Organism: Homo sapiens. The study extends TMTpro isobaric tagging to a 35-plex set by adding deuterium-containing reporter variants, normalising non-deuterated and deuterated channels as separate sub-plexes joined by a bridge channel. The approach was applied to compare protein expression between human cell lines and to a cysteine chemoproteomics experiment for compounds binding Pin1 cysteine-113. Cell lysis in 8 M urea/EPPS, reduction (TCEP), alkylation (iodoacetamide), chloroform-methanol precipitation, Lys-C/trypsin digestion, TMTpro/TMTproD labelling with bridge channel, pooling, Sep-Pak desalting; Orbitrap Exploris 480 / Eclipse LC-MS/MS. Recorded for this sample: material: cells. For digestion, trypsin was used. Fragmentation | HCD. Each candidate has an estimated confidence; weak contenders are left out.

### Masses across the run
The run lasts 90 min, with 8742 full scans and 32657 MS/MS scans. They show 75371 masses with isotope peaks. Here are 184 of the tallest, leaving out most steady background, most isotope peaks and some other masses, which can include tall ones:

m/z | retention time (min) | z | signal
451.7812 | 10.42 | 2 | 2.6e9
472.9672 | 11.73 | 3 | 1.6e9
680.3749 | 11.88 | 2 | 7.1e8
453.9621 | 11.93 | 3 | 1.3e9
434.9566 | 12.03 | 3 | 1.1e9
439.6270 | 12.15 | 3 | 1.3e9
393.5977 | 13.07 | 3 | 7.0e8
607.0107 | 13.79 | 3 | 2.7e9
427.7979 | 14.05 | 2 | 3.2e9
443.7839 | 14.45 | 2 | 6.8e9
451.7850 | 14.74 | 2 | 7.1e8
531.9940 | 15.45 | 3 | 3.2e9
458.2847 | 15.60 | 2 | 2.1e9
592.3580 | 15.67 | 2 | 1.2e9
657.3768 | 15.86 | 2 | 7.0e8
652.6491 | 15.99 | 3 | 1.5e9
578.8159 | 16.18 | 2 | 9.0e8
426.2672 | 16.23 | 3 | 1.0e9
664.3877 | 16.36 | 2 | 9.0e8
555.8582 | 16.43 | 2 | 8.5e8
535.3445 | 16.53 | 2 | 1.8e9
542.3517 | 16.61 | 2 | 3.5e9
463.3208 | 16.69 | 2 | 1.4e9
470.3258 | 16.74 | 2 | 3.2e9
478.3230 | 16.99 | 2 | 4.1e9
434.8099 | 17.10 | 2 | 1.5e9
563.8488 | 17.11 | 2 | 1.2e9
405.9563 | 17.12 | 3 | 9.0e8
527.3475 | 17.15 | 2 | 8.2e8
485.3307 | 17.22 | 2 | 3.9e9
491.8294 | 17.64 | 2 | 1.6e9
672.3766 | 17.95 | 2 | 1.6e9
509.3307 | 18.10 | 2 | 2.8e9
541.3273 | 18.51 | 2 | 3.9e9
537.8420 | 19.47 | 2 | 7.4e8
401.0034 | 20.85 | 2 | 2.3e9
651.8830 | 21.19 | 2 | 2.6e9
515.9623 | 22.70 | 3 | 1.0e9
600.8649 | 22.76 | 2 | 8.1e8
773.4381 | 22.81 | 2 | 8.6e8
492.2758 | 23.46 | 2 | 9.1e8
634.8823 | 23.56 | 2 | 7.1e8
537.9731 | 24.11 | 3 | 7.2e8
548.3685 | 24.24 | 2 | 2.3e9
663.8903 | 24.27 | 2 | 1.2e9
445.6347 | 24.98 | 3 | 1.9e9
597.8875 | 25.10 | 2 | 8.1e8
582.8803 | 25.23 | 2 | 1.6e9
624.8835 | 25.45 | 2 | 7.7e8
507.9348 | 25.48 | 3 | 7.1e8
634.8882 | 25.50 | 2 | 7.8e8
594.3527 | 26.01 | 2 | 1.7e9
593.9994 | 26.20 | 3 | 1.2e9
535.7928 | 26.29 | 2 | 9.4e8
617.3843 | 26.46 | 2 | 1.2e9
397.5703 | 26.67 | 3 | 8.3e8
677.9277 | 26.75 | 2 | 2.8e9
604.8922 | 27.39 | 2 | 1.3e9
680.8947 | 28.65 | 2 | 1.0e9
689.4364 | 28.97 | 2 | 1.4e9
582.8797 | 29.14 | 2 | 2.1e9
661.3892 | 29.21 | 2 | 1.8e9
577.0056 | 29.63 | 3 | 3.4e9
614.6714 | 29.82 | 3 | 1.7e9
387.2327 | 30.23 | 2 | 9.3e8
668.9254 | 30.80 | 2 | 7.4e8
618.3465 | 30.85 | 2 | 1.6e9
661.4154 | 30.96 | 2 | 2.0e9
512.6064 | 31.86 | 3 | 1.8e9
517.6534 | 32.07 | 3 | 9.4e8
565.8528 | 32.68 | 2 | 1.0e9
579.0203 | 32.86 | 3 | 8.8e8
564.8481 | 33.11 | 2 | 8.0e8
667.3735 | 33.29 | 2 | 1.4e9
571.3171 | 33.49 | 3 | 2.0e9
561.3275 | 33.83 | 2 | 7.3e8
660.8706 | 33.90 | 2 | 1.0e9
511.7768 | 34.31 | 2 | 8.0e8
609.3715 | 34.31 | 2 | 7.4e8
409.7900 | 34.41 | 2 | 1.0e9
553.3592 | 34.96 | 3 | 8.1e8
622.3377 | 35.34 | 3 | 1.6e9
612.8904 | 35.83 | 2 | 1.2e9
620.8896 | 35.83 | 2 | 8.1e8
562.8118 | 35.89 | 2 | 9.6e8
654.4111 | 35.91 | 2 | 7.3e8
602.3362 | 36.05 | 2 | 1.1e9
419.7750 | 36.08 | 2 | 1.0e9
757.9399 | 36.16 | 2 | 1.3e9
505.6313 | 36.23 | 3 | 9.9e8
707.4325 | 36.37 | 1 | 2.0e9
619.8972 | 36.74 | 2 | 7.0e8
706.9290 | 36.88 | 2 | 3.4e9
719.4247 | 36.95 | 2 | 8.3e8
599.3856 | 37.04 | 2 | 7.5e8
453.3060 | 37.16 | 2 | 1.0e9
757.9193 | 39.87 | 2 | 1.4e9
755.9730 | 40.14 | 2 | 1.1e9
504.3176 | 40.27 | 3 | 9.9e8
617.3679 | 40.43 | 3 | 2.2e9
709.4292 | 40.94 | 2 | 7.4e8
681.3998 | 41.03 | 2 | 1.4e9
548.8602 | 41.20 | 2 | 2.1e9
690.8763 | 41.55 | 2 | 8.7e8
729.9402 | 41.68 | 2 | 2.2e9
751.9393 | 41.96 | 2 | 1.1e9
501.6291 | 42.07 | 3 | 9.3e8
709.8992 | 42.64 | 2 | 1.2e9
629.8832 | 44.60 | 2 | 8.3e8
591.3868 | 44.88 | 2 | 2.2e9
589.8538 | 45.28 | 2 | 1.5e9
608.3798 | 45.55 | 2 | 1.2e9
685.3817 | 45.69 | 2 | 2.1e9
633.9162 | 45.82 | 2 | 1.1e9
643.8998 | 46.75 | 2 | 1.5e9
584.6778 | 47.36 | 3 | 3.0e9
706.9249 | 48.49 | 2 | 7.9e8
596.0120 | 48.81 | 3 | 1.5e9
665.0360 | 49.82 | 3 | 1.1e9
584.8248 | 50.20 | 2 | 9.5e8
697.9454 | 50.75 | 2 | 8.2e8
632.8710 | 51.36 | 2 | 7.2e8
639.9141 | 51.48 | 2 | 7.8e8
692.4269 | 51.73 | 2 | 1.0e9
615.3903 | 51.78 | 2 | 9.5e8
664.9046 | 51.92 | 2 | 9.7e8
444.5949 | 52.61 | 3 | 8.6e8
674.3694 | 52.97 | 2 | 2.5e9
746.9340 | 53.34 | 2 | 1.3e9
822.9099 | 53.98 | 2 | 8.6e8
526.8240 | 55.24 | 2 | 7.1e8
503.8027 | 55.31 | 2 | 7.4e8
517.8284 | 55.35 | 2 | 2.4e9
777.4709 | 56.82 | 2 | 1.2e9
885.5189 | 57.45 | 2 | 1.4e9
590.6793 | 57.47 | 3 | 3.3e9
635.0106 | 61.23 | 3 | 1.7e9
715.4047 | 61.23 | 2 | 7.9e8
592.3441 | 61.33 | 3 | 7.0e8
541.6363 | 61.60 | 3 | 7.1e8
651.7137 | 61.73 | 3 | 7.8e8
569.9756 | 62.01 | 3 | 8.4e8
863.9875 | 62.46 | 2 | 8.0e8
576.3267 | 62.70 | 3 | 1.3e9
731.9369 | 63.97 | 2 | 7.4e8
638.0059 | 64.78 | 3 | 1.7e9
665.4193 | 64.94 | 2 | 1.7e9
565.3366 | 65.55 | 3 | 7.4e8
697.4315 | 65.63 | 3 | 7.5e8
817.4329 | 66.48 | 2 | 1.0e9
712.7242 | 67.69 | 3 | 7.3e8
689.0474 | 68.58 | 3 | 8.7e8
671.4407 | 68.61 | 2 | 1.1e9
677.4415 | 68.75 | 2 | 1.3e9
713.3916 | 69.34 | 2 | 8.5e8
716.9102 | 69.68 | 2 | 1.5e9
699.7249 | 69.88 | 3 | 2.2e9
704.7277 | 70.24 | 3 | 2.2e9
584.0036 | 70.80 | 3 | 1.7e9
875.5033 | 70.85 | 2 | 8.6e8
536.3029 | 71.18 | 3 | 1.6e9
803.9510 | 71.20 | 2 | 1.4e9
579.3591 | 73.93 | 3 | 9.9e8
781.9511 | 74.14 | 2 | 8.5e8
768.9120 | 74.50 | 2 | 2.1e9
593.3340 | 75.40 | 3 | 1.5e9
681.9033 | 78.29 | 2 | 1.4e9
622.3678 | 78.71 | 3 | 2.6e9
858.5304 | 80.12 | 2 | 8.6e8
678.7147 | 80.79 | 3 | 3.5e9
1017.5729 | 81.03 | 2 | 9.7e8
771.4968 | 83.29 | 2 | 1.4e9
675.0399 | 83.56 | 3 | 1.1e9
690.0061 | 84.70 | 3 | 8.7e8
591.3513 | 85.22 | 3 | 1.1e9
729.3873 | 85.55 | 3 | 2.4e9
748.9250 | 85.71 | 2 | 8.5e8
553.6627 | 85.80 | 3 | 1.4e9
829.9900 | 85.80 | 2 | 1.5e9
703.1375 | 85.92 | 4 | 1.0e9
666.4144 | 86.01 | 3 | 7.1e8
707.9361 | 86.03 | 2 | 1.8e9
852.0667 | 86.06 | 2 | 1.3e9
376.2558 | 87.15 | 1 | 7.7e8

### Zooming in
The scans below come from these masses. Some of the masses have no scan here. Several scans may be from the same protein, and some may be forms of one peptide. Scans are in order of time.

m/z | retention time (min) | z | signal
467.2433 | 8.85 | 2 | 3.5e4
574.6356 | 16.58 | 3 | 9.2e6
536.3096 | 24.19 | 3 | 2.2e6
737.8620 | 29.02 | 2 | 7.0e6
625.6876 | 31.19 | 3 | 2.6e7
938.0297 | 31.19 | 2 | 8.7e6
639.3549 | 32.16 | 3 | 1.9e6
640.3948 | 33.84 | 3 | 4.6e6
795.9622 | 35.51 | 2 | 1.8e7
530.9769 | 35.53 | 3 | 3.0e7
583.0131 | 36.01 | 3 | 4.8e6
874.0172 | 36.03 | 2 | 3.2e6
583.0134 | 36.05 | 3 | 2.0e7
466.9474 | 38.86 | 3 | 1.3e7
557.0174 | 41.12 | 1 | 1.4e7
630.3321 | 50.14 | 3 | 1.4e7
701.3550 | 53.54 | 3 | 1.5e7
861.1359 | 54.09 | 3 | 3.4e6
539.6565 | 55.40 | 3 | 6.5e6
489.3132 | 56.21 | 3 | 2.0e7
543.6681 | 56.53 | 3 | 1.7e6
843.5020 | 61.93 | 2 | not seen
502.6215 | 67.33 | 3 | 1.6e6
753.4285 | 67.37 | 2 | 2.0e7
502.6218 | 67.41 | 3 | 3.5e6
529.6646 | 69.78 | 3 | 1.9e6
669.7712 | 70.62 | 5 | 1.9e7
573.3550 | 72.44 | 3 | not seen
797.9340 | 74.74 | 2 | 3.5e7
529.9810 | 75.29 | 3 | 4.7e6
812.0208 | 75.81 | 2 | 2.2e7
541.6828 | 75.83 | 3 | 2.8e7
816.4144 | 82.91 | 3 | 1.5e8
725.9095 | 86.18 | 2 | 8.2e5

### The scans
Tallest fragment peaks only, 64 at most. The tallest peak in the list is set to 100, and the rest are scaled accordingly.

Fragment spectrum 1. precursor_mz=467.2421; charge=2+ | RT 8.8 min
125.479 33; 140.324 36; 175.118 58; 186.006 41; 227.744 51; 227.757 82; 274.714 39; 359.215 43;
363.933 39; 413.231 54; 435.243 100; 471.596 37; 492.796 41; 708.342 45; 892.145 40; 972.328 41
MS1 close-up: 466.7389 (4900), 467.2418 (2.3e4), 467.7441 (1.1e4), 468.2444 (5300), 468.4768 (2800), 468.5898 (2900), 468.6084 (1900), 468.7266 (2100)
Explained peaks: -
Hits: unidentified

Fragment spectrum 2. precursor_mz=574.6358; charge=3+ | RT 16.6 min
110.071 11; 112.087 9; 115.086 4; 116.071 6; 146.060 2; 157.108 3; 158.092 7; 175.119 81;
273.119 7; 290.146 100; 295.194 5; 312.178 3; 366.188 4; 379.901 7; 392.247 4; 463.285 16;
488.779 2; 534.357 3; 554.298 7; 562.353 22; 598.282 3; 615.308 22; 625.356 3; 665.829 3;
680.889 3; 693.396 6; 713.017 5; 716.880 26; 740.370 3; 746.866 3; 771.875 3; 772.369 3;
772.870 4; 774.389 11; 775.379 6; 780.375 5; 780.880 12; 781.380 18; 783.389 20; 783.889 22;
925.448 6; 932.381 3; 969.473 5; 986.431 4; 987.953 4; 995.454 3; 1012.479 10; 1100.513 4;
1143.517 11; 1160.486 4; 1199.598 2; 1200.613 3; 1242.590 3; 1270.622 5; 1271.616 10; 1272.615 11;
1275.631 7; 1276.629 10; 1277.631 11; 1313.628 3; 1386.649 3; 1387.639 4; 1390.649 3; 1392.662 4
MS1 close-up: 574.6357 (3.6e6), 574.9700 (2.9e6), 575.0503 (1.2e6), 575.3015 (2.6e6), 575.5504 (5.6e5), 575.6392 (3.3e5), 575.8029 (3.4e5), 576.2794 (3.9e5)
Explained peaks: 175.119 y(1) +R; 290.146 y(2) +D; 615.308 y(5) +PLD; 665.829 y(12) 2+; 392.247 b(1) +(+304.21)-S; 463.285 b(2) +A; 562.353 b(3) +V; 693.396 b(4) +M; 554.298 b(8) 2+; 716.880 b(11) 2+ +PLD; 774.389 b(12) 2+ +D; 157.108 y(1)-H2O; 158.092 y(1)-NH3; 273.119 y(2)-NH3; 598.282 y(5)-NH3; 925.448 y(8)-NH3; 1012.479 y(9)-NH3; 1143.517 y(10)-NH3; 1242.590 y(11)-NH3; 1313.628 y(12)-NH3; 534.357 a(3); 112.087 R-NH3 immonium
Hits:
  (+304.21)-SAVMSGNRPLDDR (99%)
Protein: Uncharacterized protein C1orf198 (C1orf198, Q9H425)

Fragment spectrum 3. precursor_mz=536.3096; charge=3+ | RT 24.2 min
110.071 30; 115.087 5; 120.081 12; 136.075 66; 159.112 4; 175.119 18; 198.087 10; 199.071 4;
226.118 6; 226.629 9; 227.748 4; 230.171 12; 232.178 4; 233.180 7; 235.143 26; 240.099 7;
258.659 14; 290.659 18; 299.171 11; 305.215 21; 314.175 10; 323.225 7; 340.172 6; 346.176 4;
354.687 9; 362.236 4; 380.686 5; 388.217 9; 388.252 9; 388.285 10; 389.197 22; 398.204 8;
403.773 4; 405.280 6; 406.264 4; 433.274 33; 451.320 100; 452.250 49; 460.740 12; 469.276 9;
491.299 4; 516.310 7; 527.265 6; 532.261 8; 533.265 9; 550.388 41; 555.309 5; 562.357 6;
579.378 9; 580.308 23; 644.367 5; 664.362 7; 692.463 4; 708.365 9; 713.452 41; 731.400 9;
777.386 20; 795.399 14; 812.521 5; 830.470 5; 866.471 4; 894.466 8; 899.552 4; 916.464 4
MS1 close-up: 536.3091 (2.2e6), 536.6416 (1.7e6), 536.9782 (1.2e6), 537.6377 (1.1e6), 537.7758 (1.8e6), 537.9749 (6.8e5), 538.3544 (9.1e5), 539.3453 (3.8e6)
Explained peaks: 451.320 y(1) +K(+304.21); 550.388 y(2) +V; 713.452 y(3) +Y; 812.521 y(4) +V; 899.552 y(5) +S; 452.250 b(1) +(+304.21)-M(+15.99); 580.308 b(2) +Q; 708.365 b(3) +Q; 795.399 b(4) +S; 894.466 b(5) +V; 516.310 b(2)-CH4SO; 644.367 b(3)-CH4SO; 731.400 b(4)-CH4SO; 777.386 b(4)-H2O; 830.470 b(5)-CH4SO; 866.471 a(5); 136.075 Y immonium; 305.215 tag ion
Hits:
  (+304.21)-M(+15.99)QQSVYVK(+304.21) (99%)
Protein: Kinectin (KTN1, Q86UP2)

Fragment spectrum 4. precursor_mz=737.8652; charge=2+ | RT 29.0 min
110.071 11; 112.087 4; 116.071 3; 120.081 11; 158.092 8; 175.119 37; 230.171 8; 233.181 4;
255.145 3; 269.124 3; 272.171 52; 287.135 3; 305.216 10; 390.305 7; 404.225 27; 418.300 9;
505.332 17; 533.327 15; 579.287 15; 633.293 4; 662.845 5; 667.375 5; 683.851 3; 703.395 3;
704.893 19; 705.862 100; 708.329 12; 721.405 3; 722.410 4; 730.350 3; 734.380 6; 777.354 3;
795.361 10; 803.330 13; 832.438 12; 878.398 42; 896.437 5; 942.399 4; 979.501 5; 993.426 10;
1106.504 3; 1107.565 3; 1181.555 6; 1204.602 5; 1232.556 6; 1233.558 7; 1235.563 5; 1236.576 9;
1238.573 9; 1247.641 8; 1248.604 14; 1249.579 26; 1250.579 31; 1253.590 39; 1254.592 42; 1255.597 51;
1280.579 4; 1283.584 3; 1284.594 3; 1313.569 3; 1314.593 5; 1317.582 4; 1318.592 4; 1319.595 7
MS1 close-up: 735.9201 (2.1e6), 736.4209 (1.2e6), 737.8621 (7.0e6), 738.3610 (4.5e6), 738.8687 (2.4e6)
Explained peaks: 175.119 y(1) +R; 579.287 y(4) +FQE; 708.329 y(5) +E; 795.361 y(6) +S; 942.399 y(7) +M(+15.99); 418.300 b(1) +(+304.21)-L; 533.327 b(2) +D; 896.437 b(5) +M(+15.99)SE; 158.092 y(1)-NH3; 287.135 y(2)-NH3; 777.354 y(6)-H2O; 878.398 y(7)-CH4SO; 993.426 y(8)-CH4SO; 703.395 b(4)-CH4SO; 832.438 b(5)-CH4SO; 979.501 b(6)-CH4SO; 1107.565 b(7)-CH4SO; 1283.584 b(8)-NH3; 390.305 a(1); 505.332 a(2); 705.862 precursor-CH4SO 2+; 112.087 R-NH3 immonium; 120.081 F immonium; 305.216 tag ion; 1284.594 b(8)-NH3 iso1
Hits:
  (+304.21)-LDM(+15.99)SEFQER (99%)
Protein: Mitochondrial disaggregase (CLPB, Q9H078)

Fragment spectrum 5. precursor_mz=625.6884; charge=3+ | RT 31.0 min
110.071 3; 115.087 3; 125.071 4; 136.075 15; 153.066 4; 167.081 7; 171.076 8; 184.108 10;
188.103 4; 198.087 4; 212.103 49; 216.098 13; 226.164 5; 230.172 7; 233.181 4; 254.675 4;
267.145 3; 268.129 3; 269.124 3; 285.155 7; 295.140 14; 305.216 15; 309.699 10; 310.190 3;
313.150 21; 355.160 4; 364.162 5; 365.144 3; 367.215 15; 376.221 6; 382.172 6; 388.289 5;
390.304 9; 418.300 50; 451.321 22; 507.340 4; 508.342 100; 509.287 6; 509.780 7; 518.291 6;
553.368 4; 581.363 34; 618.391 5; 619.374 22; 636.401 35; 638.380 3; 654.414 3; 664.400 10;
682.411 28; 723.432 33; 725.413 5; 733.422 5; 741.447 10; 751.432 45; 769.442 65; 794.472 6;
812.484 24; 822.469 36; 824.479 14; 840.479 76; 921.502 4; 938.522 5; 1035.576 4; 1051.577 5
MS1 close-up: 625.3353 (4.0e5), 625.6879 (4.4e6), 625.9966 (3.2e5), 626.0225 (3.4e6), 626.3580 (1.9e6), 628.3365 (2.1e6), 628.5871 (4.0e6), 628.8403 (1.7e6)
Explained peaks: 451.321 y(1) +K(+304.21); 226.164 y(1) 2+; 508.342 y(2) +G; 254.675 y(2) 2+; 636.401 y(3) +Q; 723.432 y(4) +S; 824.479 y(5) +T; 938.522 y(6) +N; 1035.576 y(7) +P; 518.291 y(7) 2+; 418.300 b(1) +(+304.21)-L; 581.363 b(2) +Y; 682.411 b(3) +T; 769.442 b(4) +S; 840.479 b(5) +A; 1051.577 b(7) +PN; 618.391 y(3)-H2O; 619.374 y(3)-NH3; 310.190 y(3)-NH3 2+; 921.502 y(6)-NH3; 509.287 y(7)-H2O 2+; 509.780 y(7)-NH3 2+; 664.400 b(3)-H2O; 751.432 b(4)-H2O; 822.469 b(5)-H2O; 390.304 a(1); 553.368 a(2); 654.414 a(3); 741.447 a(4); 812.484 a(5); 184.108 PN-CO internal; 188.103 NT-CO internal; 198.087 NT-H2O internal; 212.103 PN internal; 216.098 NT internal; 295.140 PNT-H2O internal; 313.150 PNT internal; 136.075 Y immonium; 305.216 tag ion
Hits:
  (+304.21)-LYTSAPNTSQGK(+304.21) (99%)
Protein: Deoxynucleotidyltransferase terminal-interacting protein 2 (DNTTIP2, Q5QJE6)

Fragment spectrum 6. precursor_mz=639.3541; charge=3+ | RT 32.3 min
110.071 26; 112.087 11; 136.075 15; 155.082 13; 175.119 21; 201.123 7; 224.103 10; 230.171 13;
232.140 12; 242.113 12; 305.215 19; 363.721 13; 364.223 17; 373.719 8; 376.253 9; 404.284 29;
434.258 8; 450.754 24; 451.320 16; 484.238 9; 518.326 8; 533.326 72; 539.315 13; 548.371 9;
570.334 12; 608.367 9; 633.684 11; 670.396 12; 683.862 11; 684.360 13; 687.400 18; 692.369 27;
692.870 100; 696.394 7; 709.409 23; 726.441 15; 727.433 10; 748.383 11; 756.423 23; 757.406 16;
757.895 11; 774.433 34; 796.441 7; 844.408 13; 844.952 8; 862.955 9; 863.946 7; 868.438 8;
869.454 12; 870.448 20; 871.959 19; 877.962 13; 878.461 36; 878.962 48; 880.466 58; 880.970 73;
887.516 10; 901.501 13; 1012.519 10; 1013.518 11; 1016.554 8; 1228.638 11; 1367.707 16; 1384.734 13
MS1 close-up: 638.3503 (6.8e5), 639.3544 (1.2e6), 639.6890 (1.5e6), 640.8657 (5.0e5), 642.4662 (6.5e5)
Explained peaks: 175.119 y(1) +R; 232.140 y(2) +G; 726.441 y(7); 363.721 y(7) 2+; 450.754 y(9) 2+ +SS; 692.369 y(14) 2+; 404.284 b(1) +(+304.21)-V; 533.326 b(2) +E; 687.400 b(4) +PG; 774.433 b(5) +S; 887.516 b(6) +L; 1016.554 b(7) +E; 709.409 y(7)-NH3; 796.441 y(8)-NH3; 1012.519 y(10)-NH3; 683.862 y(14)-NH3 2+; 748.383 y(15)-NH3 2+; 756.423 b(5)-H2O; 862.955 b(15)-NH3 2+; 633.684 precursor-NH3 3+; 224.103 PGS-H2O internal; 242.113 PGS internal; 484.238 PGSLE internal; 112.087 R-NH3 immonium; 305.215 tag ion; 684.360 y(14)-NH3 2+ iso1; 1013.518 y(10)-NH3 iso1
Hits:
  (+304.21)-VEPGSLESSPGLGR(+14.02)GR (85%)
Protein: La-related protein 4B (LARP4B, Q92615)

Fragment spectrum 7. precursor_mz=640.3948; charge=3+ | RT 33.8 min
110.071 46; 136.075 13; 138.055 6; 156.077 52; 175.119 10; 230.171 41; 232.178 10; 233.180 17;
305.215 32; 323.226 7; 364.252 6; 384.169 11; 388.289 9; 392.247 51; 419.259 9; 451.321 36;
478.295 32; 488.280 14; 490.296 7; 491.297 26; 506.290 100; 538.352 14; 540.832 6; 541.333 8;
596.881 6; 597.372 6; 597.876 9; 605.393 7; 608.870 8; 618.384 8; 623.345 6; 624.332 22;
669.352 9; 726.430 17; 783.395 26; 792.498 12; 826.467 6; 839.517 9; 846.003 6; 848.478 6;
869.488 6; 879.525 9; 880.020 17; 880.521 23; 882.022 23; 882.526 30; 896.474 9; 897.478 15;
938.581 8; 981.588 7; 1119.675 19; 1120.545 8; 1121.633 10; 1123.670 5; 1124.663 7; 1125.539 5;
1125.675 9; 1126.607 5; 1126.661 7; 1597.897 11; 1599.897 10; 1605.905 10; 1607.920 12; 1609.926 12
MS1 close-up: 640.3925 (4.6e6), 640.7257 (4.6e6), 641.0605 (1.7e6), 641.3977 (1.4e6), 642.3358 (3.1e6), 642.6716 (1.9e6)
Explained peaks: 451.321 y(1) +K(+304.21); 538.352 y(2) +S; 726.430 y(4) +ST; 839.517 y(5) +L; 938.581 y(6) +V; 981.588 b(3) +(+304.21)-K(+304.21)ED; 491.297 b(3) 2+; 540.832 b(4) 2+ +V; 597.372 b(5) 2+ +L; 305.215 tag ion; 541.333 b(4) 2+ iso1
Hits:
  (+304.21)-K(+304.21)EDVLSTSK(+304.21) (90%)
Protein: RecQ-like DNA helicase BLM (BLM, P54132)

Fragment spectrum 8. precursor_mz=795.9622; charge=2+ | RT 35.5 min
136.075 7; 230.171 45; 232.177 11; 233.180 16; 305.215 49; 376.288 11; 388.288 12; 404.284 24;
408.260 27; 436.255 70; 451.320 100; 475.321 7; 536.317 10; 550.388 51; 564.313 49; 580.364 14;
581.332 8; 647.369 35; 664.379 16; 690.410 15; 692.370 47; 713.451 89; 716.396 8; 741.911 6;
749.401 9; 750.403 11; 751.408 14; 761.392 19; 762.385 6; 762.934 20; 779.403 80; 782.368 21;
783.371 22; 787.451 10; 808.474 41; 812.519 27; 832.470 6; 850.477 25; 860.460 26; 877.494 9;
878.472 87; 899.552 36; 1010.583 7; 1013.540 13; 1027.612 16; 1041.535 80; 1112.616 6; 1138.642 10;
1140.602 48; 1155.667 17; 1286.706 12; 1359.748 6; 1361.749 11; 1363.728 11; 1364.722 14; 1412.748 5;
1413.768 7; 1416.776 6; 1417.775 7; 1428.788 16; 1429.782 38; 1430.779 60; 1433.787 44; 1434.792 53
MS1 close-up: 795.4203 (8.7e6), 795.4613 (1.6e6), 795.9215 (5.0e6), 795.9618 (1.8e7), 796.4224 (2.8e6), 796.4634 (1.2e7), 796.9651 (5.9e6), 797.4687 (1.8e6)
Relative to scan 3, the neutral mass is about 16.00 Da lighter. Shared peaks include that scan's y(1), y(2), y(3), y(4) and y(5). Moved by the same mass: scan 3's b(1) to 436.255, b(2) to 564.313, b(3) to 692.370, b(4) to 779.403, b(5) to 878.472.
Explained peaks: 451.320 y(1) +K(+304.21); 550.388 y(2) +V; 713.451 y(3) +Y; 812.519 y(4) +V; 899.552 y(5) +S; 1027.612 y(6) +Q; 1155.667 y(7) +Q; 436.255 b(1) +(+304.21)-M; 564.313 b(2) +Q; 692.370 b(3) +Q; 779.403 b(4) +S; 878.472 b(5) +V; 1041.535 b(6) +Y; 1140.602 b(7) +V; 1010.583 y(6)-NH3; 1138.642 y(7)-NH3; 761.392 b(4)-H2O; 860.460 b(5)-H2O; 408.260 a(1); 536.317 a(2); 664.379 a(3); 751.408 a(4); 850.477 a(5); 1013.540 a(6); 1112.616 a(7); 787.451 precursor-NH3 2+; 136.075 Y immonium; 305.215 tag ion
Hits:
  (+304.21)-MQQSVYVK(+304.21) (99%)
Protein: Kinectin (KTN1, Q86UP2)

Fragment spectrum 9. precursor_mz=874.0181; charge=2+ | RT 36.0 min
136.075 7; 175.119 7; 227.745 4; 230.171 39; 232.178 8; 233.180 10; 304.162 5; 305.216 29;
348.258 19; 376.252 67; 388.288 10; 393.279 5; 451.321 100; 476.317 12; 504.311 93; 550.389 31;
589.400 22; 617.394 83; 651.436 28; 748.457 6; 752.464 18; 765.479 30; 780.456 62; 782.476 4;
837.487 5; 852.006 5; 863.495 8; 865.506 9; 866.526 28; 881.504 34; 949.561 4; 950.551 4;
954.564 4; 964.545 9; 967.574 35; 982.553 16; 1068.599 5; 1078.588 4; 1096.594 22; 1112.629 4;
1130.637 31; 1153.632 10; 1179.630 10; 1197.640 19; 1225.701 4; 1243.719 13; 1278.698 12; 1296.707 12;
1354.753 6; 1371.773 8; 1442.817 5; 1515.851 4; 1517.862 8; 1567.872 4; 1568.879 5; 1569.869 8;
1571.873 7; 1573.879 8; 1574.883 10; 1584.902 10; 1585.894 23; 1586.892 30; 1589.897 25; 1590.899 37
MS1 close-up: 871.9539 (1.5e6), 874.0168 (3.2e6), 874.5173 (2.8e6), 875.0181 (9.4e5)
Explained peaks: 451.321 y(1) +K(+304.21); 550.389 y(2) +V; 651.436 y(3) +T; 765.479 y(4) +N; 866.526 y(5) +T; 967.574 y(6) +T; 1130.637 y(7) +Y; 1243.719 y(8) +L; 1371.773 y(9) +Q; 376.252 b(1) +(+304.21)-A; 504.311 b(2) +Q; 617.394 b(3) +L; 780.456 b(4) +Y; 881.504 b(5) +T; 982.553 b(6) +T; 1096.594 b(7) +N; 1197.640 b(8) +T; 1296.707 b(9) +V; 748.457 y(4)-NH3; 949.561 y(6)-H2O; 950.551 y(6)-NH3; 1112.629 y(7)-H2O; 1225.701 y(8)-H2O; 1354.753 y(9)-NH3; 863.495 b(5)-H2O; 964.545 b(6)-H2O; 1078.588 b(7)-H2O; 1179.630 b(8)-H2O; 1278.698 b(9)-H2O; 348.258 a(1); 476.317 a(2); 589.400 a(3); 752.464 a(4); 954.564 a(6); 1068.599 a(7); 865.506 precursor-NH3 2+; 136.075 Y immonium; 305.216 tag ion
Hits:
  (+304.21)-AQLYTTNTVK(+304.21) (99%)
Protein: RecQ-like DNA helicase BLM (BLM, P54132)

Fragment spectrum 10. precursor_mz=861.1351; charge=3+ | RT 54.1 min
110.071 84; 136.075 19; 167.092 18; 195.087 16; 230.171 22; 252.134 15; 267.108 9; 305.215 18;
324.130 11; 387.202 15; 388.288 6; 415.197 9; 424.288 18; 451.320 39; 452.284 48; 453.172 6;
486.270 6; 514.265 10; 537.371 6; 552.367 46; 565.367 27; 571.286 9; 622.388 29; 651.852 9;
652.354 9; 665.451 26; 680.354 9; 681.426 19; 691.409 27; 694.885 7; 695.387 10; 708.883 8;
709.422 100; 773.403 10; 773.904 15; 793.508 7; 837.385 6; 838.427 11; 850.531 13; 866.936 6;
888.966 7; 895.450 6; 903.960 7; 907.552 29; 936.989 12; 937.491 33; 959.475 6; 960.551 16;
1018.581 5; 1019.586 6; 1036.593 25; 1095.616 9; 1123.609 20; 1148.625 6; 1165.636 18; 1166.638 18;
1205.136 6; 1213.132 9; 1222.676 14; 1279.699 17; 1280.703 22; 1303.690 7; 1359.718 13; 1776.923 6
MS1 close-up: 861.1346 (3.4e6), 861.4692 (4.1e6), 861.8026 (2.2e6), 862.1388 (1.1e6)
Explained peaks: 451.320 y(1) +K(+304.21); 552.367 y(2) +T; 665.451 y(3) +L; 793.508 y(4) +Q; 850.531 y(5) +G; 907.552 y(6) +G; 1036.593 y(7) +E; 1165.636 y(8) +E; 651.852 y(9) 2+ +H; 1359.718 y(10) +G; 936.989 y(15) 2+; 452.284 b(1) +(+304.21)-F; 565.367 b(2) +I; 622.388 b(3) +G; 709.422 b(4) +S; 960.551 b(7) +PPG; 1123.609 b(8) +Y; 1222.676 b(9) +V; 1279.699 b(10) +G; 708.883 b(11) 2+ +H; 773.403 b(12) 2+ +E; 1018.581 y(7)-H2O; 691.409 b(4)-H2O; 424.288 a(1); 537.371 a(2); 681.426 a(4); 1095.616 a(8); 167.092 GH-CO internal; 195.087 GH internal; 252.134 PPG internal; 267.108 HE internal; 324.130 GHE internal; 415.197 PPGY internal; 453.172 GHEE internal; 514.265 PPGYV internal; 571.286 PPGYVG internal; 110.071 H immonium; 136.075 Y immonium; 305.215 tag ion; 652.354 y(9) 2+ iso1; 773.904 b(12) 2+ iso1; 1019.586 y(7)-H2O iso1; 1166.638 y(8) iso1; 1280.703 b(10) iso1
Hits:
  (+304.21)-FIGSPPGYVGHEEGGQLTK(+304.21) (99%)
Protein: Mitochondrial disaggregase (CLPB, Q9H078)

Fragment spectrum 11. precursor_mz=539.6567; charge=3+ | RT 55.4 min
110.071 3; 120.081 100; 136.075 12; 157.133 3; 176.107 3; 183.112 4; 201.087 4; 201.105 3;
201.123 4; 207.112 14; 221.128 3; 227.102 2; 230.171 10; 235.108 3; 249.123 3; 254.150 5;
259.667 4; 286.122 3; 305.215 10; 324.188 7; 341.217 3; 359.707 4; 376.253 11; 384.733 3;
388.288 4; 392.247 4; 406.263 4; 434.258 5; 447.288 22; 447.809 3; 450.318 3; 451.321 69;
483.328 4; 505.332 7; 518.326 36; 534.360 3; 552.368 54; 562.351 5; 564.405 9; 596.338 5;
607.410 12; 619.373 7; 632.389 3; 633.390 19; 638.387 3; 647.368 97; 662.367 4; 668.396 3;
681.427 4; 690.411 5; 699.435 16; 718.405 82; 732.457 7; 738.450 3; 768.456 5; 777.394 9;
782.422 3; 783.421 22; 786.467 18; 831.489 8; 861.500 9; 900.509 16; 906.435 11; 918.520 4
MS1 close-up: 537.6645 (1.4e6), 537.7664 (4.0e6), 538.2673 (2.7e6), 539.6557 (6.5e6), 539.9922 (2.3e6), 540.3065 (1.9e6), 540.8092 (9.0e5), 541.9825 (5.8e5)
Explained peaks: 451.321 y(1) +K(+304.21); 552.368 y(2) +T; 699.435 y(3) +F; 786.467 y(4) +S; 376.253 b(1) +(+304.21)-A; 447.288 b(2) +A; 518.326 b(3) +A; 647.368 b(4) +E; 718.405 b(5) +A; 831.489 b(6) +L; 918.520 b(7) +S; 534.360 y(2)-H2O; 681.427 y(3)-H2O; 341.217 y(3)-H2O 2+; 768.456 y(4)-H2O; 384.733 y(4)-H2O 2+; 900.509 b(7)-H2O; 619.373 a(4); 690.411 a(5); 183.112 LS-H2O internal; 201.087 AE internal; 201.123 LS internal; 207.112 SF-CO internal; 221.128 FT-CO internal; 235.108 SF internal; 249.123 FT internal; 120.081 F immonium; 305.215 tag ion
Hits:
  (+304.21)-AAAEALSFTK(+304.21) (99%)
Protein: ATPase family AAA domain-containing protein 5 (ATAD5, Q96QE3)
Probably mixed in: (+304.21)-SIYDPMGVK(+304.21), 3+, precursor 539.98. Ions: 505.332 b(2); 607.410 y(3); 668.396 b(3); 738.450 y(4); 783.421 b(4)

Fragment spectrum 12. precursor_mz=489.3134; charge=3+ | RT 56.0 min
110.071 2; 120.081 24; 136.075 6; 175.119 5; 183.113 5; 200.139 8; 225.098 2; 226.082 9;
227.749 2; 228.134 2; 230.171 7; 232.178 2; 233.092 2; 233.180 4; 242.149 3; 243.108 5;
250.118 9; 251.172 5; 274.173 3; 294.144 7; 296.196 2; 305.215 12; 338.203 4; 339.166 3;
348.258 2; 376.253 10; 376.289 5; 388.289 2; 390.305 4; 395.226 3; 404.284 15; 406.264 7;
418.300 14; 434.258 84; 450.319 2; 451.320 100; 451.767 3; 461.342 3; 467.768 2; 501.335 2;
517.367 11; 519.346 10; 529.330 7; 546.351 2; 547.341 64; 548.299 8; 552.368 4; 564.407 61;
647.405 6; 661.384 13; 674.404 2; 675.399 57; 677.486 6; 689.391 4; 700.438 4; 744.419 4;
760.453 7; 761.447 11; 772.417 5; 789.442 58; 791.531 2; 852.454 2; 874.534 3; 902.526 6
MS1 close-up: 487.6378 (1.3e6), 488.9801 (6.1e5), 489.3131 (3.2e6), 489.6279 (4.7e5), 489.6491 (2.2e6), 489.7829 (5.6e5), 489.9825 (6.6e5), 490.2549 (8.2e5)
Explained peaks: 451.320 y(1) +K(+304.21); 564.407 y(2) +L; 677.486 y(3) +L; 791.531 y(4) +N; 434.258 b(1) +(+304.21)-E; 547.341 b(2) +L; 675.399 b(3) +Q; 789.442 b(4) +N; 902.526 b(5) +L; 529.330 b(2)-H2O; 772.417 b(4)-NH3; 406.264 a(1); 519.346 a(2); 647.405 a(3); 761.447 a(4); 874.534 a(5); 200.139 NL-CO internal; 228.134 NL internal; 242.149 LQ internal; 243.108 QN internal; 305.215 tag ion
Hits:
  (+304.21)-ELQNLLK(+304.21) (65%)
  (+304.21)-EIQNLIK(+304.21) (35%)
Mass alone cannot separate the I and L versions.
Protein: Kinectin (KTN1, Q86UP2) (or a close relative)

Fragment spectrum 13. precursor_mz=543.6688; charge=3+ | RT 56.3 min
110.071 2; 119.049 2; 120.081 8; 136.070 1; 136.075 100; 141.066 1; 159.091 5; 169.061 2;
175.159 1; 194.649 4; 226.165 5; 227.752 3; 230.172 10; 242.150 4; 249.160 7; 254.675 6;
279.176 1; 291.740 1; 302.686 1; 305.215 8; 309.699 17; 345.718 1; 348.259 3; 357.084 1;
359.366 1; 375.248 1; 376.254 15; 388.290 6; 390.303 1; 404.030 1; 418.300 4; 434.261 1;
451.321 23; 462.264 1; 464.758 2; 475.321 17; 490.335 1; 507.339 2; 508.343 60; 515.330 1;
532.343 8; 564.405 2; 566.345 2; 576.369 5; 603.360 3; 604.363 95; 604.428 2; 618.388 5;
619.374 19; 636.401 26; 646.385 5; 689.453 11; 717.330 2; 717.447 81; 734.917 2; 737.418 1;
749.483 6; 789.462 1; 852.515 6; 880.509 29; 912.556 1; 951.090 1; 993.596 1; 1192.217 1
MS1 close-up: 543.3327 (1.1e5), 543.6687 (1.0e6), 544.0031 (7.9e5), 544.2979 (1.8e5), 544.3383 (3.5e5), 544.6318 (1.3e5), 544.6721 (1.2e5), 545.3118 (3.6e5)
Explained peaks: 451.321 y(1) +K(+304.21); 226.165 y(1) 2+; 508.343 y(2) +G; 254.675 y(2) 2+; 636.401 y(3) +Q; 749.483 y(4) +I; 375.248 y(4) 2+; 912.556 y(5) +Y; 376.254 b(1) +(+304.21)-A; 475.321 b(2) +V; 604.363 b(3) +E; 717.447 b(4) +I; 880.509 b(5) +Y; 993.596 b(6) +I; 490.335 y(2)-H2O; 618.388 y(3)-H2O; 619.374 y(3)-NH3; 348.259 a(1); 576.369 a(3); 689.453 a(4); 852.515 a(5); 242.150 IQ internal; 136.075 Y immonium; 305.215 tag ion
Hits:
  (+304.21)-AVEIYIQGK(+304.21) (99%)
Protein: Voltage-dependent calcium channel subunit alpha-2/delta-1 (CACNA2D1, P54289)

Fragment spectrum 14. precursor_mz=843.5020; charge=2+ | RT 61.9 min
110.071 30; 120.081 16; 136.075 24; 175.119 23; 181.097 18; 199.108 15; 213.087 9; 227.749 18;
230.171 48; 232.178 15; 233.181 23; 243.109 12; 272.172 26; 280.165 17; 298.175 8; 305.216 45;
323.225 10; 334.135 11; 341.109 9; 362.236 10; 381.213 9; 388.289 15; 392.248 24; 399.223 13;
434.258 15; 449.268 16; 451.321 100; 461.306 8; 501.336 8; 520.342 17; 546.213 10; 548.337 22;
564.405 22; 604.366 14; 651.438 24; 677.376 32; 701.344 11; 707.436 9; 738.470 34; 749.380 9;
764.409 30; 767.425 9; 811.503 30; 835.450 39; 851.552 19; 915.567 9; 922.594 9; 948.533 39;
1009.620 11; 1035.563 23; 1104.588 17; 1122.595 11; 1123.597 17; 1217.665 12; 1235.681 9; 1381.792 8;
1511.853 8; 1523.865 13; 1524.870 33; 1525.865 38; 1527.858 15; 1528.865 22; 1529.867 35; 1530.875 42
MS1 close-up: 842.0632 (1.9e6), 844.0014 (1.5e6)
Explained peaks: 451.321 y(1) +K(+304.21); 564.405 y(2) +L; 651.438 y(3) +S; 738.470 y(4) +S; 851.552 y(5) +L; 922.594 y(6) +A; 1009.620 y(7) +S; 392.248 b(1) +(+304.21)-S; 449.268 b(2) +G; 548.337 b(3) +V; 677.376 b(4) +E; 764.409 b(5) +S; 835.450 b(6) +A; 948.533 b(7) +L; 1035.563 b(8) +S; 1122.595 b(9) +S; 1235.681 b(10) +L; 1104.588 b(9)-H2O; 1217.665 b(10)-H2O; 520.342 a(3); 305.216 tag ion
Hits:
  (+304.21)-SGVESALSSLK(+304.21) (99%)
Protein: E3 SUMO-protein ligase NSE2 (NSMCE2, Q96MF7)

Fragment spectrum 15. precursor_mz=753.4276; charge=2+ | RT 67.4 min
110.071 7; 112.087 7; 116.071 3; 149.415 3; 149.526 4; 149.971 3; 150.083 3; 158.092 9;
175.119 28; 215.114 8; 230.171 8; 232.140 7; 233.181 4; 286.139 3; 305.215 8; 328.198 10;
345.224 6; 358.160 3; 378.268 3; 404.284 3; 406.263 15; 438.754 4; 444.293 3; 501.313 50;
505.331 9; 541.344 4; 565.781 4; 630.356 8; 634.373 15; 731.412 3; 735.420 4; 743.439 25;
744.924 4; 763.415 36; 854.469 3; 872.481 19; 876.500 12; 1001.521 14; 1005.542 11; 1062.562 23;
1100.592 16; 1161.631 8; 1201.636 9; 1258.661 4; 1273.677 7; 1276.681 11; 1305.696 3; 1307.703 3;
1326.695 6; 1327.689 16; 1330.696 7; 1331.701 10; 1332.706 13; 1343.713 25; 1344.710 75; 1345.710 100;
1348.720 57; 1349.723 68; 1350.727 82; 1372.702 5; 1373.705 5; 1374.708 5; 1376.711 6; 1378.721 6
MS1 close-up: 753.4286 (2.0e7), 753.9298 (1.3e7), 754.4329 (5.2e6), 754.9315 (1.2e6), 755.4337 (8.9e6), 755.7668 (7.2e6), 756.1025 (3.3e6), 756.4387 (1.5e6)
Explained peaks: 175.119 y(1) +R; 232.140 y(2) +G; 345.224 y(3) +L; 444.293 y(4) +V; 501.313 y(5) +G; 630.356 y(6) +E; 743.439 y(7) +I; 872.481 y(8) +E; 1001.521 y(9) +E; 1100.592 y(10) +V; 406.263 b(1) +(+304.21)-T; 505.331 b(2) +V; 634.373 b(3) +E; 763.415 b(4) +E; 876.500 b(5) +I; 1005.542 b(6) +E; 1062.562 b(7) +G; 1161.631 b(8) +V; 158.092 y(1)-NH3; 215.114 y(2)-NH3; 328.198 y(3)-NH3; 854.469 y(8)-H2O; 378.268 a(1); 735.420 a(4); 286.139 EGV internal; 358.160 VEE internal; 112.087 R-NH3 immonium; 305.215 tag ion
Hits:
  (+304.21)-TVEEIEGVLGR (99%)
Protein: Colorectal mutant cancer protein (MCC, P23508)

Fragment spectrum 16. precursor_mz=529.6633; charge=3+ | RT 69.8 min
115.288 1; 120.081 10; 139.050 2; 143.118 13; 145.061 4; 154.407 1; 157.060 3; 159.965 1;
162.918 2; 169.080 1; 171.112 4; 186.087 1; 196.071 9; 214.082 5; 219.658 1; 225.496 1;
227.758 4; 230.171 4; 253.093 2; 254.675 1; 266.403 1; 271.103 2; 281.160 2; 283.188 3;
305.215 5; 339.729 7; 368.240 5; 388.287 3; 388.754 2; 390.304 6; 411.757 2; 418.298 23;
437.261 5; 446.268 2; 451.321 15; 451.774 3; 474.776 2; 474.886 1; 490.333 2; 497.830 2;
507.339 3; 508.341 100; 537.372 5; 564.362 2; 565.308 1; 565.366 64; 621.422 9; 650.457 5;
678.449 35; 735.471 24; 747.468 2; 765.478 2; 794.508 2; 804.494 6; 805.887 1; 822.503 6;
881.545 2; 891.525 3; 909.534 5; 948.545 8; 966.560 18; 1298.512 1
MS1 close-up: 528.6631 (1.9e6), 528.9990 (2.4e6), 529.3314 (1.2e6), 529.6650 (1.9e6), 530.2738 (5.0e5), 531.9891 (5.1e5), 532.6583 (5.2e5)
Explained peaks: 451.321 y(1) +K(+304.21); 508.341 y(2) +G; 254.675 y(2) 2+; 621.422 y(3) +I; 339.729 y(4) 2+ +G; 765.478 y(5) +S; 418.298 b(1) +(+304.21)-L; 565.366 b(2) +F; 678.449 b(3) +L; 735.471 b(4) +G; 822.503 b(5) +S; 909.534 b(6) +S; 966.560 b(7) +G; 490.333 y(2)-H2O; 747.468 y(5)-H2O; 446.268 y(7)-H2O 2+; 804.494 b(5)-H2O; 891.525 b(6)-H2O; 948.545 b(7)-H2O; 390.304 a(1); 537.372 a(2); 650.457 a(3); 794.508 a(5); 881.545 a(6); 143.118 LG-CO internal; 145.061 GS internal; 171.112 LG internal; 120.081 F immonium; 305.215 tag ion
Hits:
  (+304.21)-LFLGSSGIGK(+304.21) (99%)
Protein: Mitochondrial disaggregase (CLPB, Q9H078)

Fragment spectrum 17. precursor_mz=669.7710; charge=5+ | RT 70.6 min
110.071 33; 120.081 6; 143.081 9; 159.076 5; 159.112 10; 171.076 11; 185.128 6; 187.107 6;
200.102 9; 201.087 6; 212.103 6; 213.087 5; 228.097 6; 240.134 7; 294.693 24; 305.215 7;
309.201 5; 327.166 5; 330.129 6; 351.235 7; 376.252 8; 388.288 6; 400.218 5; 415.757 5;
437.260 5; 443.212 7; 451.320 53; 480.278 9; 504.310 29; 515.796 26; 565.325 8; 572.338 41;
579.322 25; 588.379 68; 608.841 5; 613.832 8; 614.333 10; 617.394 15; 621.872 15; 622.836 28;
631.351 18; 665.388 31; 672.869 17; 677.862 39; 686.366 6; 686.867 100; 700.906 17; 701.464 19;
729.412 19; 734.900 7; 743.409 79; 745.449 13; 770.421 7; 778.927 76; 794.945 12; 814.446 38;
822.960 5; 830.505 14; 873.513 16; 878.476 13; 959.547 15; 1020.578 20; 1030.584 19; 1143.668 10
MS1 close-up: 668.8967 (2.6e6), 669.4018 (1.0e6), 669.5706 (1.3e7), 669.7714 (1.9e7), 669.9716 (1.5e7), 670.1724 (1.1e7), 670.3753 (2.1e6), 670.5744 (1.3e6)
Explained peaks: 451.320 y(1) +K(+304.21); 588.379 y(2) +H; 294.693 y(2) 2+; 701.464 y(3) +L; 351.235 y(3) 2+; 830.505 y(4) +E; 415.757 y(4) 2+; 959.547 y(5) +E; 480.278 y(5) 2+; 1030.584 y(6) +A; 515.796 y(6) 2+; 1143.668 y(7) +L; 572.338 y(7) 2+; 621.872 y(8) 2+ +V; 665.388 y(9) 2+ +S; 700.906 y(10) 2+ +A; 794.945 y(12) 2+ +TS; 376.252 b(1) +(+304.21)-A; 504.310 b(2) +Q; 617.394 b(3) +I; 745.449 b(4) +Q; 873.513 b(5) +Q; 1020.578 b(6) +F; 579.322 b(7) 2+ +H; 622.836 b(8) 2+ +S; 686.867 b(9) 2+ +Q; 743.409 b(10) 2+ +I; 778.927 b(11) 2+ +A; 814.446 b(12) 2+ +A; 878.476 b(13) 2+ +Q; 613.832 b(8)-H2O 2+; 677.862 b(9)-H2O 2+; 734.900 b(10)-NH3 2+; 770.421 b(11)-NH3 2+; 143.081 AA internal; 159.076 SA internal; 159.112 SV-CO internal; 185.128 IA internal; 187.107 SV internal; 200.102 AQ internal; 201.087 AE internal; 330.129 AEE internal; 400.218 SQIA internal; 443.212 LAEE internal; 110.071 H immonium; 120.081 F immonium; 305.215 tag ion; 614.333 b(8)-H2O 2+ iso1
Hits:
  (+304.21)-AQIQQFHSQIAAQTSASVLAEELHK(+304.21) selected as M+1 (99%)
Protein: Kinectin (KTN1, Q86UP2)

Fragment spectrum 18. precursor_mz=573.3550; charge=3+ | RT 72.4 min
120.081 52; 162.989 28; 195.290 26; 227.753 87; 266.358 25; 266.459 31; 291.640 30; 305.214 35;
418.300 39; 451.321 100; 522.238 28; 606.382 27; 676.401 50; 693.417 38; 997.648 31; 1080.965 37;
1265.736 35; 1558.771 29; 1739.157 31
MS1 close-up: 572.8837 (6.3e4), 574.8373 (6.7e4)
Explained peaks: -
Hits: unknown

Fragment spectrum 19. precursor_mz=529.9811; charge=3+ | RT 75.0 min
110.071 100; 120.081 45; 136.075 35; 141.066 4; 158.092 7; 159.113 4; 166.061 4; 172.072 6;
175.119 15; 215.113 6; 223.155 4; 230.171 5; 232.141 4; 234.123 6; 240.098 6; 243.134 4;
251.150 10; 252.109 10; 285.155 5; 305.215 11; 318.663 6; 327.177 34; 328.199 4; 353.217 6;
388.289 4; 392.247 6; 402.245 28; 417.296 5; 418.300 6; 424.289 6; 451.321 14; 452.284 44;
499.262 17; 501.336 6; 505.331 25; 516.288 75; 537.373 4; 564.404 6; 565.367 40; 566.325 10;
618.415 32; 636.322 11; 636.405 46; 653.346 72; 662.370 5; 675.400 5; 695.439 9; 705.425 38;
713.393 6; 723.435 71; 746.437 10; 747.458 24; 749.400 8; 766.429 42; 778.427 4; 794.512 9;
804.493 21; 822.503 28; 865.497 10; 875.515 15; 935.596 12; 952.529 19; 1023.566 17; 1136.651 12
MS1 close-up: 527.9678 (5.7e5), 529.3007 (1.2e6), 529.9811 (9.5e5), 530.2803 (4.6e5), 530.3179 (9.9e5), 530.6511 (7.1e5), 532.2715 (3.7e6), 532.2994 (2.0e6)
Explained peaks: 175.119 y(1) +R; 232.141 y(2) +G; 402.245 y(4) +GL; 516.288 y(5) +N; 653.346 y(6) +H; 327.177 y(6) 2+; 766.429 y(7) +L; 865.497 y(8) +V; 952.529 y(9) +S; 1023.566 y(10) +A; 1136.651 y(11) +L; 452.284 b(1) +(+304.21)-F; 565.367 b(2) +L; 636.405 b(3) +A; 723.435 b(4) +S; 822.503 b(5) +V; 158.092 y(1)-NH3; 215.113 y(2)-NH3; 328.199 y(3)-NH3; 499.262 y(5)-NH3; 636.322 y(6)-NH3; 318.663 y(6)-NH3 2+; 749.400 y(7)-NH3; 705.425 b(4)-H2O; 804.493 b(5)-H2O; 424.289 a(1); 537.373 a(2); 695.439 a(4); 794.512 a(5); 172.072 NG internal; 223.155 LH-CO internal; 251.150 LH internal; 252.109 HN internal; 285.155 NGL internal; 110.071 H immonium; 120.081 F immonium; 305.215 tag ion
Hits:
  (+304.21)-FLASVLHNGLGR (99%)
Protein: Large ribosomal subunit protein mL43 (MRPL43, Q8N983)

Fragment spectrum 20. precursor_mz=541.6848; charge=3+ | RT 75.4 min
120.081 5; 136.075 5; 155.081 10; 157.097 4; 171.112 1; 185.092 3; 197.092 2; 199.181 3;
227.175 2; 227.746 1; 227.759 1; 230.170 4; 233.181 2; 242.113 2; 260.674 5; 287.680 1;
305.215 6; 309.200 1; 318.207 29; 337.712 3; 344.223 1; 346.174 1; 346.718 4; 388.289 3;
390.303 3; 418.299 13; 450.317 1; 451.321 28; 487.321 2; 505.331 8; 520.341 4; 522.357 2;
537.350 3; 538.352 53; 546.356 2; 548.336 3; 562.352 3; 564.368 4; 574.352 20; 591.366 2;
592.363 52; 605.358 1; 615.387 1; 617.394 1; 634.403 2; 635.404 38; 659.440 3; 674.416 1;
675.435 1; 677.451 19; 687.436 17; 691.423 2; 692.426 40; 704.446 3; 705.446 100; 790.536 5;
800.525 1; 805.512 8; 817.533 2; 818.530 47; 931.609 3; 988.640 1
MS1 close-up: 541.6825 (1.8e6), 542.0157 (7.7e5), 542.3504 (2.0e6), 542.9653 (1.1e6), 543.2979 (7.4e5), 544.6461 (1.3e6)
Explained peaks: 451.321 y(1) +K(+304.21); 538.352 y(2) +S; 635.404 y(3) +P; 318.207 y(3) 2+; 692.426 y(4) +G; 346.718 y(4) 2+; 805.512 y(5) +I; 418.299 b(1) +(+304.21)-L; 505.331 b(2) +S; 592.363 b(3) +S; 705.446 b(4) +L; 818.530 b(5) +I; 931.609 b(6) +I; 988.640 b(7) +G; 520.341 y(2)-H2O; 260.674 y(2)-H2O 2+; 617.394 y(3)-H2O; 309.200 y(3)-H2O 2+; 674.416 y(4)-H2O; 337.712 y(4)-H2O 2+; 487.321 b(2)-H2O; 574.352 b(3)-H2O; 687.436 b(4)-H2O; 800.525 b(5)-H2O; 390.303 a(1); 564.368 a(3); 677.451 a(4); 790.536 a(5); 155.081 GP internal; 157.097 PS-CO internal; 171.112 IG internal; 185.092 PS internal; 199.181 LI-CO internal; 227.175 LI internal; 242.113 GPS internal; 305.215 tag ion
Hits:
  (+304.21)-LSSLIIGPSK(+304.21) (99%)
Protein: La-related protein 4B (LARP4B, Q92615)

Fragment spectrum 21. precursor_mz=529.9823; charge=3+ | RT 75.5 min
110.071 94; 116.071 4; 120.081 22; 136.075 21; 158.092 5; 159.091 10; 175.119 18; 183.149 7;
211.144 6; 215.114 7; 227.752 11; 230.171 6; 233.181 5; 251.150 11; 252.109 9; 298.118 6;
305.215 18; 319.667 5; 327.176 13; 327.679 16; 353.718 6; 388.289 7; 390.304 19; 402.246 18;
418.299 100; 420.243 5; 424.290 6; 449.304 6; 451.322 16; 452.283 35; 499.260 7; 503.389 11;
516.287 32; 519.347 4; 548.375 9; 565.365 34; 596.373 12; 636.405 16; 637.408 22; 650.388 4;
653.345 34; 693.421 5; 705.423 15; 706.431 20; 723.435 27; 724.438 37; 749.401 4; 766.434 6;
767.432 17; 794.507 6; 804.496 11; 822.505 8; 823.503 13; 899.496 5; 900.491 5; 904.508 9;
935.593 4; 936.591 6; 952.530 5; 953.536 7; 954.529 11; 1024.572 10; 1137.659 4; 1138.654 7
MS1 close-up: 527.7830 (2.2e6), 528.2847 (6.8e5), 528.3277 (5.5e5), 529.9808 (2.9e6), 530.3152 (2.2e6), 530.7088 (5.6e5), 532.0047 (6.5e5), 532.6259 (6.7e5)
Same precursor as scan 19 and at about the same time. Recurring here: scan 19's b(5), y(1), y(4), y(5), y(6), y(6) 2+, y(7) and y(9).
Explained peaks: 175.119 y(1) +R; 402.246 y(4) +GLG; 516.287 y(5) +N; 653.345 y(6) +H; 327.176 y(6) 2+; 766.434 y(7) +L; 952.530 y(9) +SV; 452.283 b(1) +(+304.21)-F; 565.365 b(2) +L; 636.405 b(3) +A; 723.435 b(4) +S; 822.505 b(5) +V; 935.593 b(6) +L; 158.092 y(1)-NH3; 215.114 y(2)-NH3; 499.260 y(5)-NH3; 749.401 y(7)-NH3; 705.423 b(4)-H2O; 804.496 b(5)-H2O; 424.290 a(1); 794.507 a(5); 251.150 LH internal; 252.109 HN internal; 110.071 H immonium; 120.081 F immonium; 305.215 tag ion
Hits:
  (+304.21)-FLASVLHNGLGR (99%)
Protein: Large ribosomal subunit protein mL43 (MRPL43, Q8N983)

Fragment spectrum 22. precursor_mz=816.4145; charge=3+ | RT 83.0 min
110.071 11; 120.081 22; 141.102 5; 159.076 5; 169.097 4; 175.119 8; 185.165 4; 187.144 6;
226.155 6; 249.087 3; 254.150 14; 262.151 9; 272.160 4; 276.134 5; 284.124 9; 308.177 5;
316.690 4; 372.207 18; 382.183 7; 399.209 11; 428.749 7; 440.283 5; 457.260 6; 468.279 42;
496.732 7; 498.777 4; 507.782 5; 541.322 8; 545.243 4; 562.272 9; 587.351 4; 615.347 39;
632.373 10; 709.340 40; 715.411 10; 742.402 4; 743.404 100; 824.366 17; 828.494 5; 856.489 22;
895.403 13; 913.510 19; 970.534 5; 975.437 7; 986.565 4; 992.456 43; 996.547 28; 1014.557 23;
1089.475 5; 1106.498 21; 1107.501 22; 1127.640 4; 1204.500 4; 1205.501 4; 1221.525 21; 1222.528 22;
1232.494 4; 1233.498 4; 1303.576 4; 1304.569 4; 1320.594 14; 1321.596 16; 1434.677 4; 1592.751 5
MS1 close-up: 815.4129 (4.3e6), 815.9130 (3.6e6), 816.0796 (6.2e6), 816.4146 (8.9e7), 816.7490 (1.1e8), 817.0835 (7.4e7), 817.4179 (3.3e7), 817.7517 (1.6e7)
Explained peaks: 175.119 y(1) +R; 262.151 y(2) +S; 399.209 y(3) +H; 562.272 y(4) +Y; 709.340 y(5) +F; 824.366 y(6) +D; 895.403 y(7) +A; 992.456 y(8) +P; 496.732 y(8) 2+; 1106.498 y(9) +N; 1221.525 y(10) +D; 1320.594 y(11) +V; 468.279 b(1) +(+304.21)-Y; 615.347 b(2) +F; 743.404 b(3) +Q; 856.489 b(4) +I; 913.510 b(5) +G; 1014.557 b(6) +T; 1127.640 b(7) +I; 382.183 y(3)-NH3; 545.243 y(4)-NH3; 975.437 y(8)-NH3; 1089.475 y(9)-NH3; 1204.500 y(10)-NH3; 1303.576 y(11)-NH3; 996.547 b(6)-H2O; 440.283 a(1); 587.351 a(2); 715.411 a(3); 828.494 a(4); 986.565 a(6); 141.102 PA-CO internal; 159.076 GT internal; 169.097 PA internal; 254.150 IGT-H2O internal; 272.160 IGT internal; 276.134 FQ internal; 284.124 PAD internal; 110.071 H immonium; 120.081 F immonium; 1107.501 y(9) iso1; 1205.501 y(10)-NH3 iso1; 1222.528 y(10) iso1; 1304.569 y(11)-NH3 iso1; 1321.596 y(11) iso1
Hits:
  (+304.21)-YFQIGTIVDNPADFYHSR (99%)
Protein: Deoxynucleotidyltransferase terminal-interacting protein 2 (DNTTIP2, Q5QJE6)

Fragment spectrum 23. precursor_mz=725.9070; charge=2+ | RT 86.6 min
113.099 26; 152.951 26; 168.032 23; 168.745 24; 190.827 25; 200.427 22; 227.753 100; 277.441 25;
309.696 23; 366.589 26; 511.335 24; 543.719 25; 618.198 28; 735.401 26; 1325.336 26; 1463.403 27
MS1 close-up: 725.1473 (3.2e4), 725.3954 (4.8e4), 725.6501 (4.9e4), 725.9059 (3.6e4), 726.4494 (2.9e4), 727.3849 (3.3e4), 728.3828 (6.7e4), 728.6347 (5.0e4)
Explained peaks: -
Hits: no reliable match

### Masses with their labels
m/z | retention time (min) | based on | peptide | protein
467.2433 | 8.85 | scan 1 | not assigned | -
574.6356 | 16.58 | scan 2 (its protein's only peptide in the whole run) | (+304.21)-SAVMSGNRPLDDR | C1orf198 (rests on one peptide)
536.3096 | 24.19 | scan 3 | (+304.21)-M(+15.99)QQSVYVK(+304.21) | KTN1
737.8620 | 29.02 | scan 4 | (+304.21)-LDM(+15.99)SEFQER | CLPB
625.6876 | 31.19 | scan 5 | (+304.21)-LYTSAPNTSQGK(+304.21) | DNTTIP2
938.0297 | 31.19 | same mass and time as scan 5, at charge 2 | (+304.21)-LYTSAPNTSQGK(+304.21) | DNTTIP2
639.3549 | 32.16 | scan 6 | (+304.21)-VEPGSLESSPGLGR(+14.02)GR | LARP4B
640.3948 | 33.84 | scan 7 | (+304.21)-K(+304.21)EDVLSTSK(+304.21) | BLM
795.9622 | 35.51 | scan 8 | (+304.21)-MQQSVYVK(+304.21) | KTN1
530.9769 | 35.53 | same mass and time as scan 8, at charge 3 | (+304.21)-MQQSVYVK(+304.21) | KTN1
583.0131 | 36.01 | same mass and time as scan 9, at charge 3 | (+304.21)-AQLYTTNTVK(+304.21) | BLM
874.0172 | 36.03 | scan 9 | (+304.21)-AQLYTTNTVK(+304.21) | BLM
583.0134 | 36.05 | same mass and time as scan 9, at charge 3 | (+304.21)-AQLYTTNTVK(+304.21) | BLM
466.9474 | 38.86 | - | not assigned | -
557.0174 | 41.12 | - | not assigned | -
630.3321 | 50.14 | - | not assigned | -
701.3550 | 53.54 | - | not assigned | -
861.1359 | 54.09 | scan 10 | (+304.21)-FIGSPPGYVGHEEGGQLTK(+304.21) | CLPB
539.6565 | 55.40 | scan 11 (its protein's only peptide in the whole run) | (+304.21)-AAAEALSFTK(+304.21) | ATAD5 (rests on one peptide)
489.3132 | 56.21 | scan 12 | (+304.21)-ELQNLLK(+304.21) (I or L uncertain) | KTN1 (or a close relative)
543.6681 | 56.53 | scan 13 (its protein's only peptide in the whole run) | (+304.21)-AVEIYIQGK(+304.21) | CACNA2D1 (rests on one peptide)
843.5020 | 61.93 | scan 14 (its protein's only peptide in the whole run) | (+304.21)-SGVESALSSLK(+304.21) | NSMCE2 (rests on one peptide)
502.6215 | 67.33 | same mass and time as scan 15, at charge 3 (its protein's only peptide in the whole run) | (+304.21)-TVEEIEGVLGR | MCC (rests on one peptide)
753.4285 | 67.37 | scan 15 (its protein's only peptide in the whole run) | (+304.21)-TVEEIEGVLGR | MCC (rests on one peptide)
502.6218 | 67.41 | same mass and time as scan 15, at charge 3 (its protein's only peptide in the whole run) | (+304.21)-TVEEIEGVLGR | MCC (rests on one peptide)
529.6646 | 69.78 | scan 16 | (+304.21)-LFLGSSGIGK(+304.21) | CLPB
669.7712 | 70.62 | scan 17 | (+304.21)-AQIQQFHSQIAAQTSASVLAEELHK(+304.21) selected as M+1 | KTN1
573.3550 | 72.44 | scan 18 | not assigned | -
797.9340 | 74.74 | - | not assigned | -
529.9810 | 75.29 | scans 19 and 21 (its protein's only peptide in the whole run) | (+304.21)-FLASVLHNGLGR | MRPL43 (rests on one peptide)
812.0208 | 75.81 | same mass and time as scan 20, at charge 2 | (+304.21)-LSSLIIGPSK(+304.21) | LARP4B
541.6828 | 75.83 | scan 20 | (+304.21)-LSSLIIGPSK(+304.21) | LARP4B
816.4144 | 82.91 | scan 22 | (+304.21)-YFQIGTIVDNPADFYHSR | DNTTIP2
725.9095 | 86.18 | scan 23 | not assigned | -

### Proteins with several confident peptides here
- Scans 3, 8, 12 and 17: 3 peptides of Kinectin (KTN1, Q86UP2). These scans cover residues 583-607, 671-678 and 864-870 of its 1357 residues. 1 of the peptides could also come from a close relative.
- Scans 4, 10 and 16: 3 peptides of Mitochondrial disaggregase (CLPB, Q9H078). These scans cover residues 378-387, 409-417 and 423-441 of its 707 residues.
- Scans 5 and 22: 2 peptides of Deoxynucleotidyltransferase terminal-interacting protein 2 (DNTTIP2, Q5QJE6). These scans cover residues 426-437 and 687-704 of its 756 residues.
- Scans 6 and 20: 2 peptides of La-related protein 4B (LARP4B, Q92615). These scans cover residues 480-495 and 554-563 of its 738 residues.
- Scans 7 and 9: 2 peptides of RecQ-like DNA helicase BLM (BLM, P54132). These scans cover residues 196-205 and 331-339 of its 1417 residues.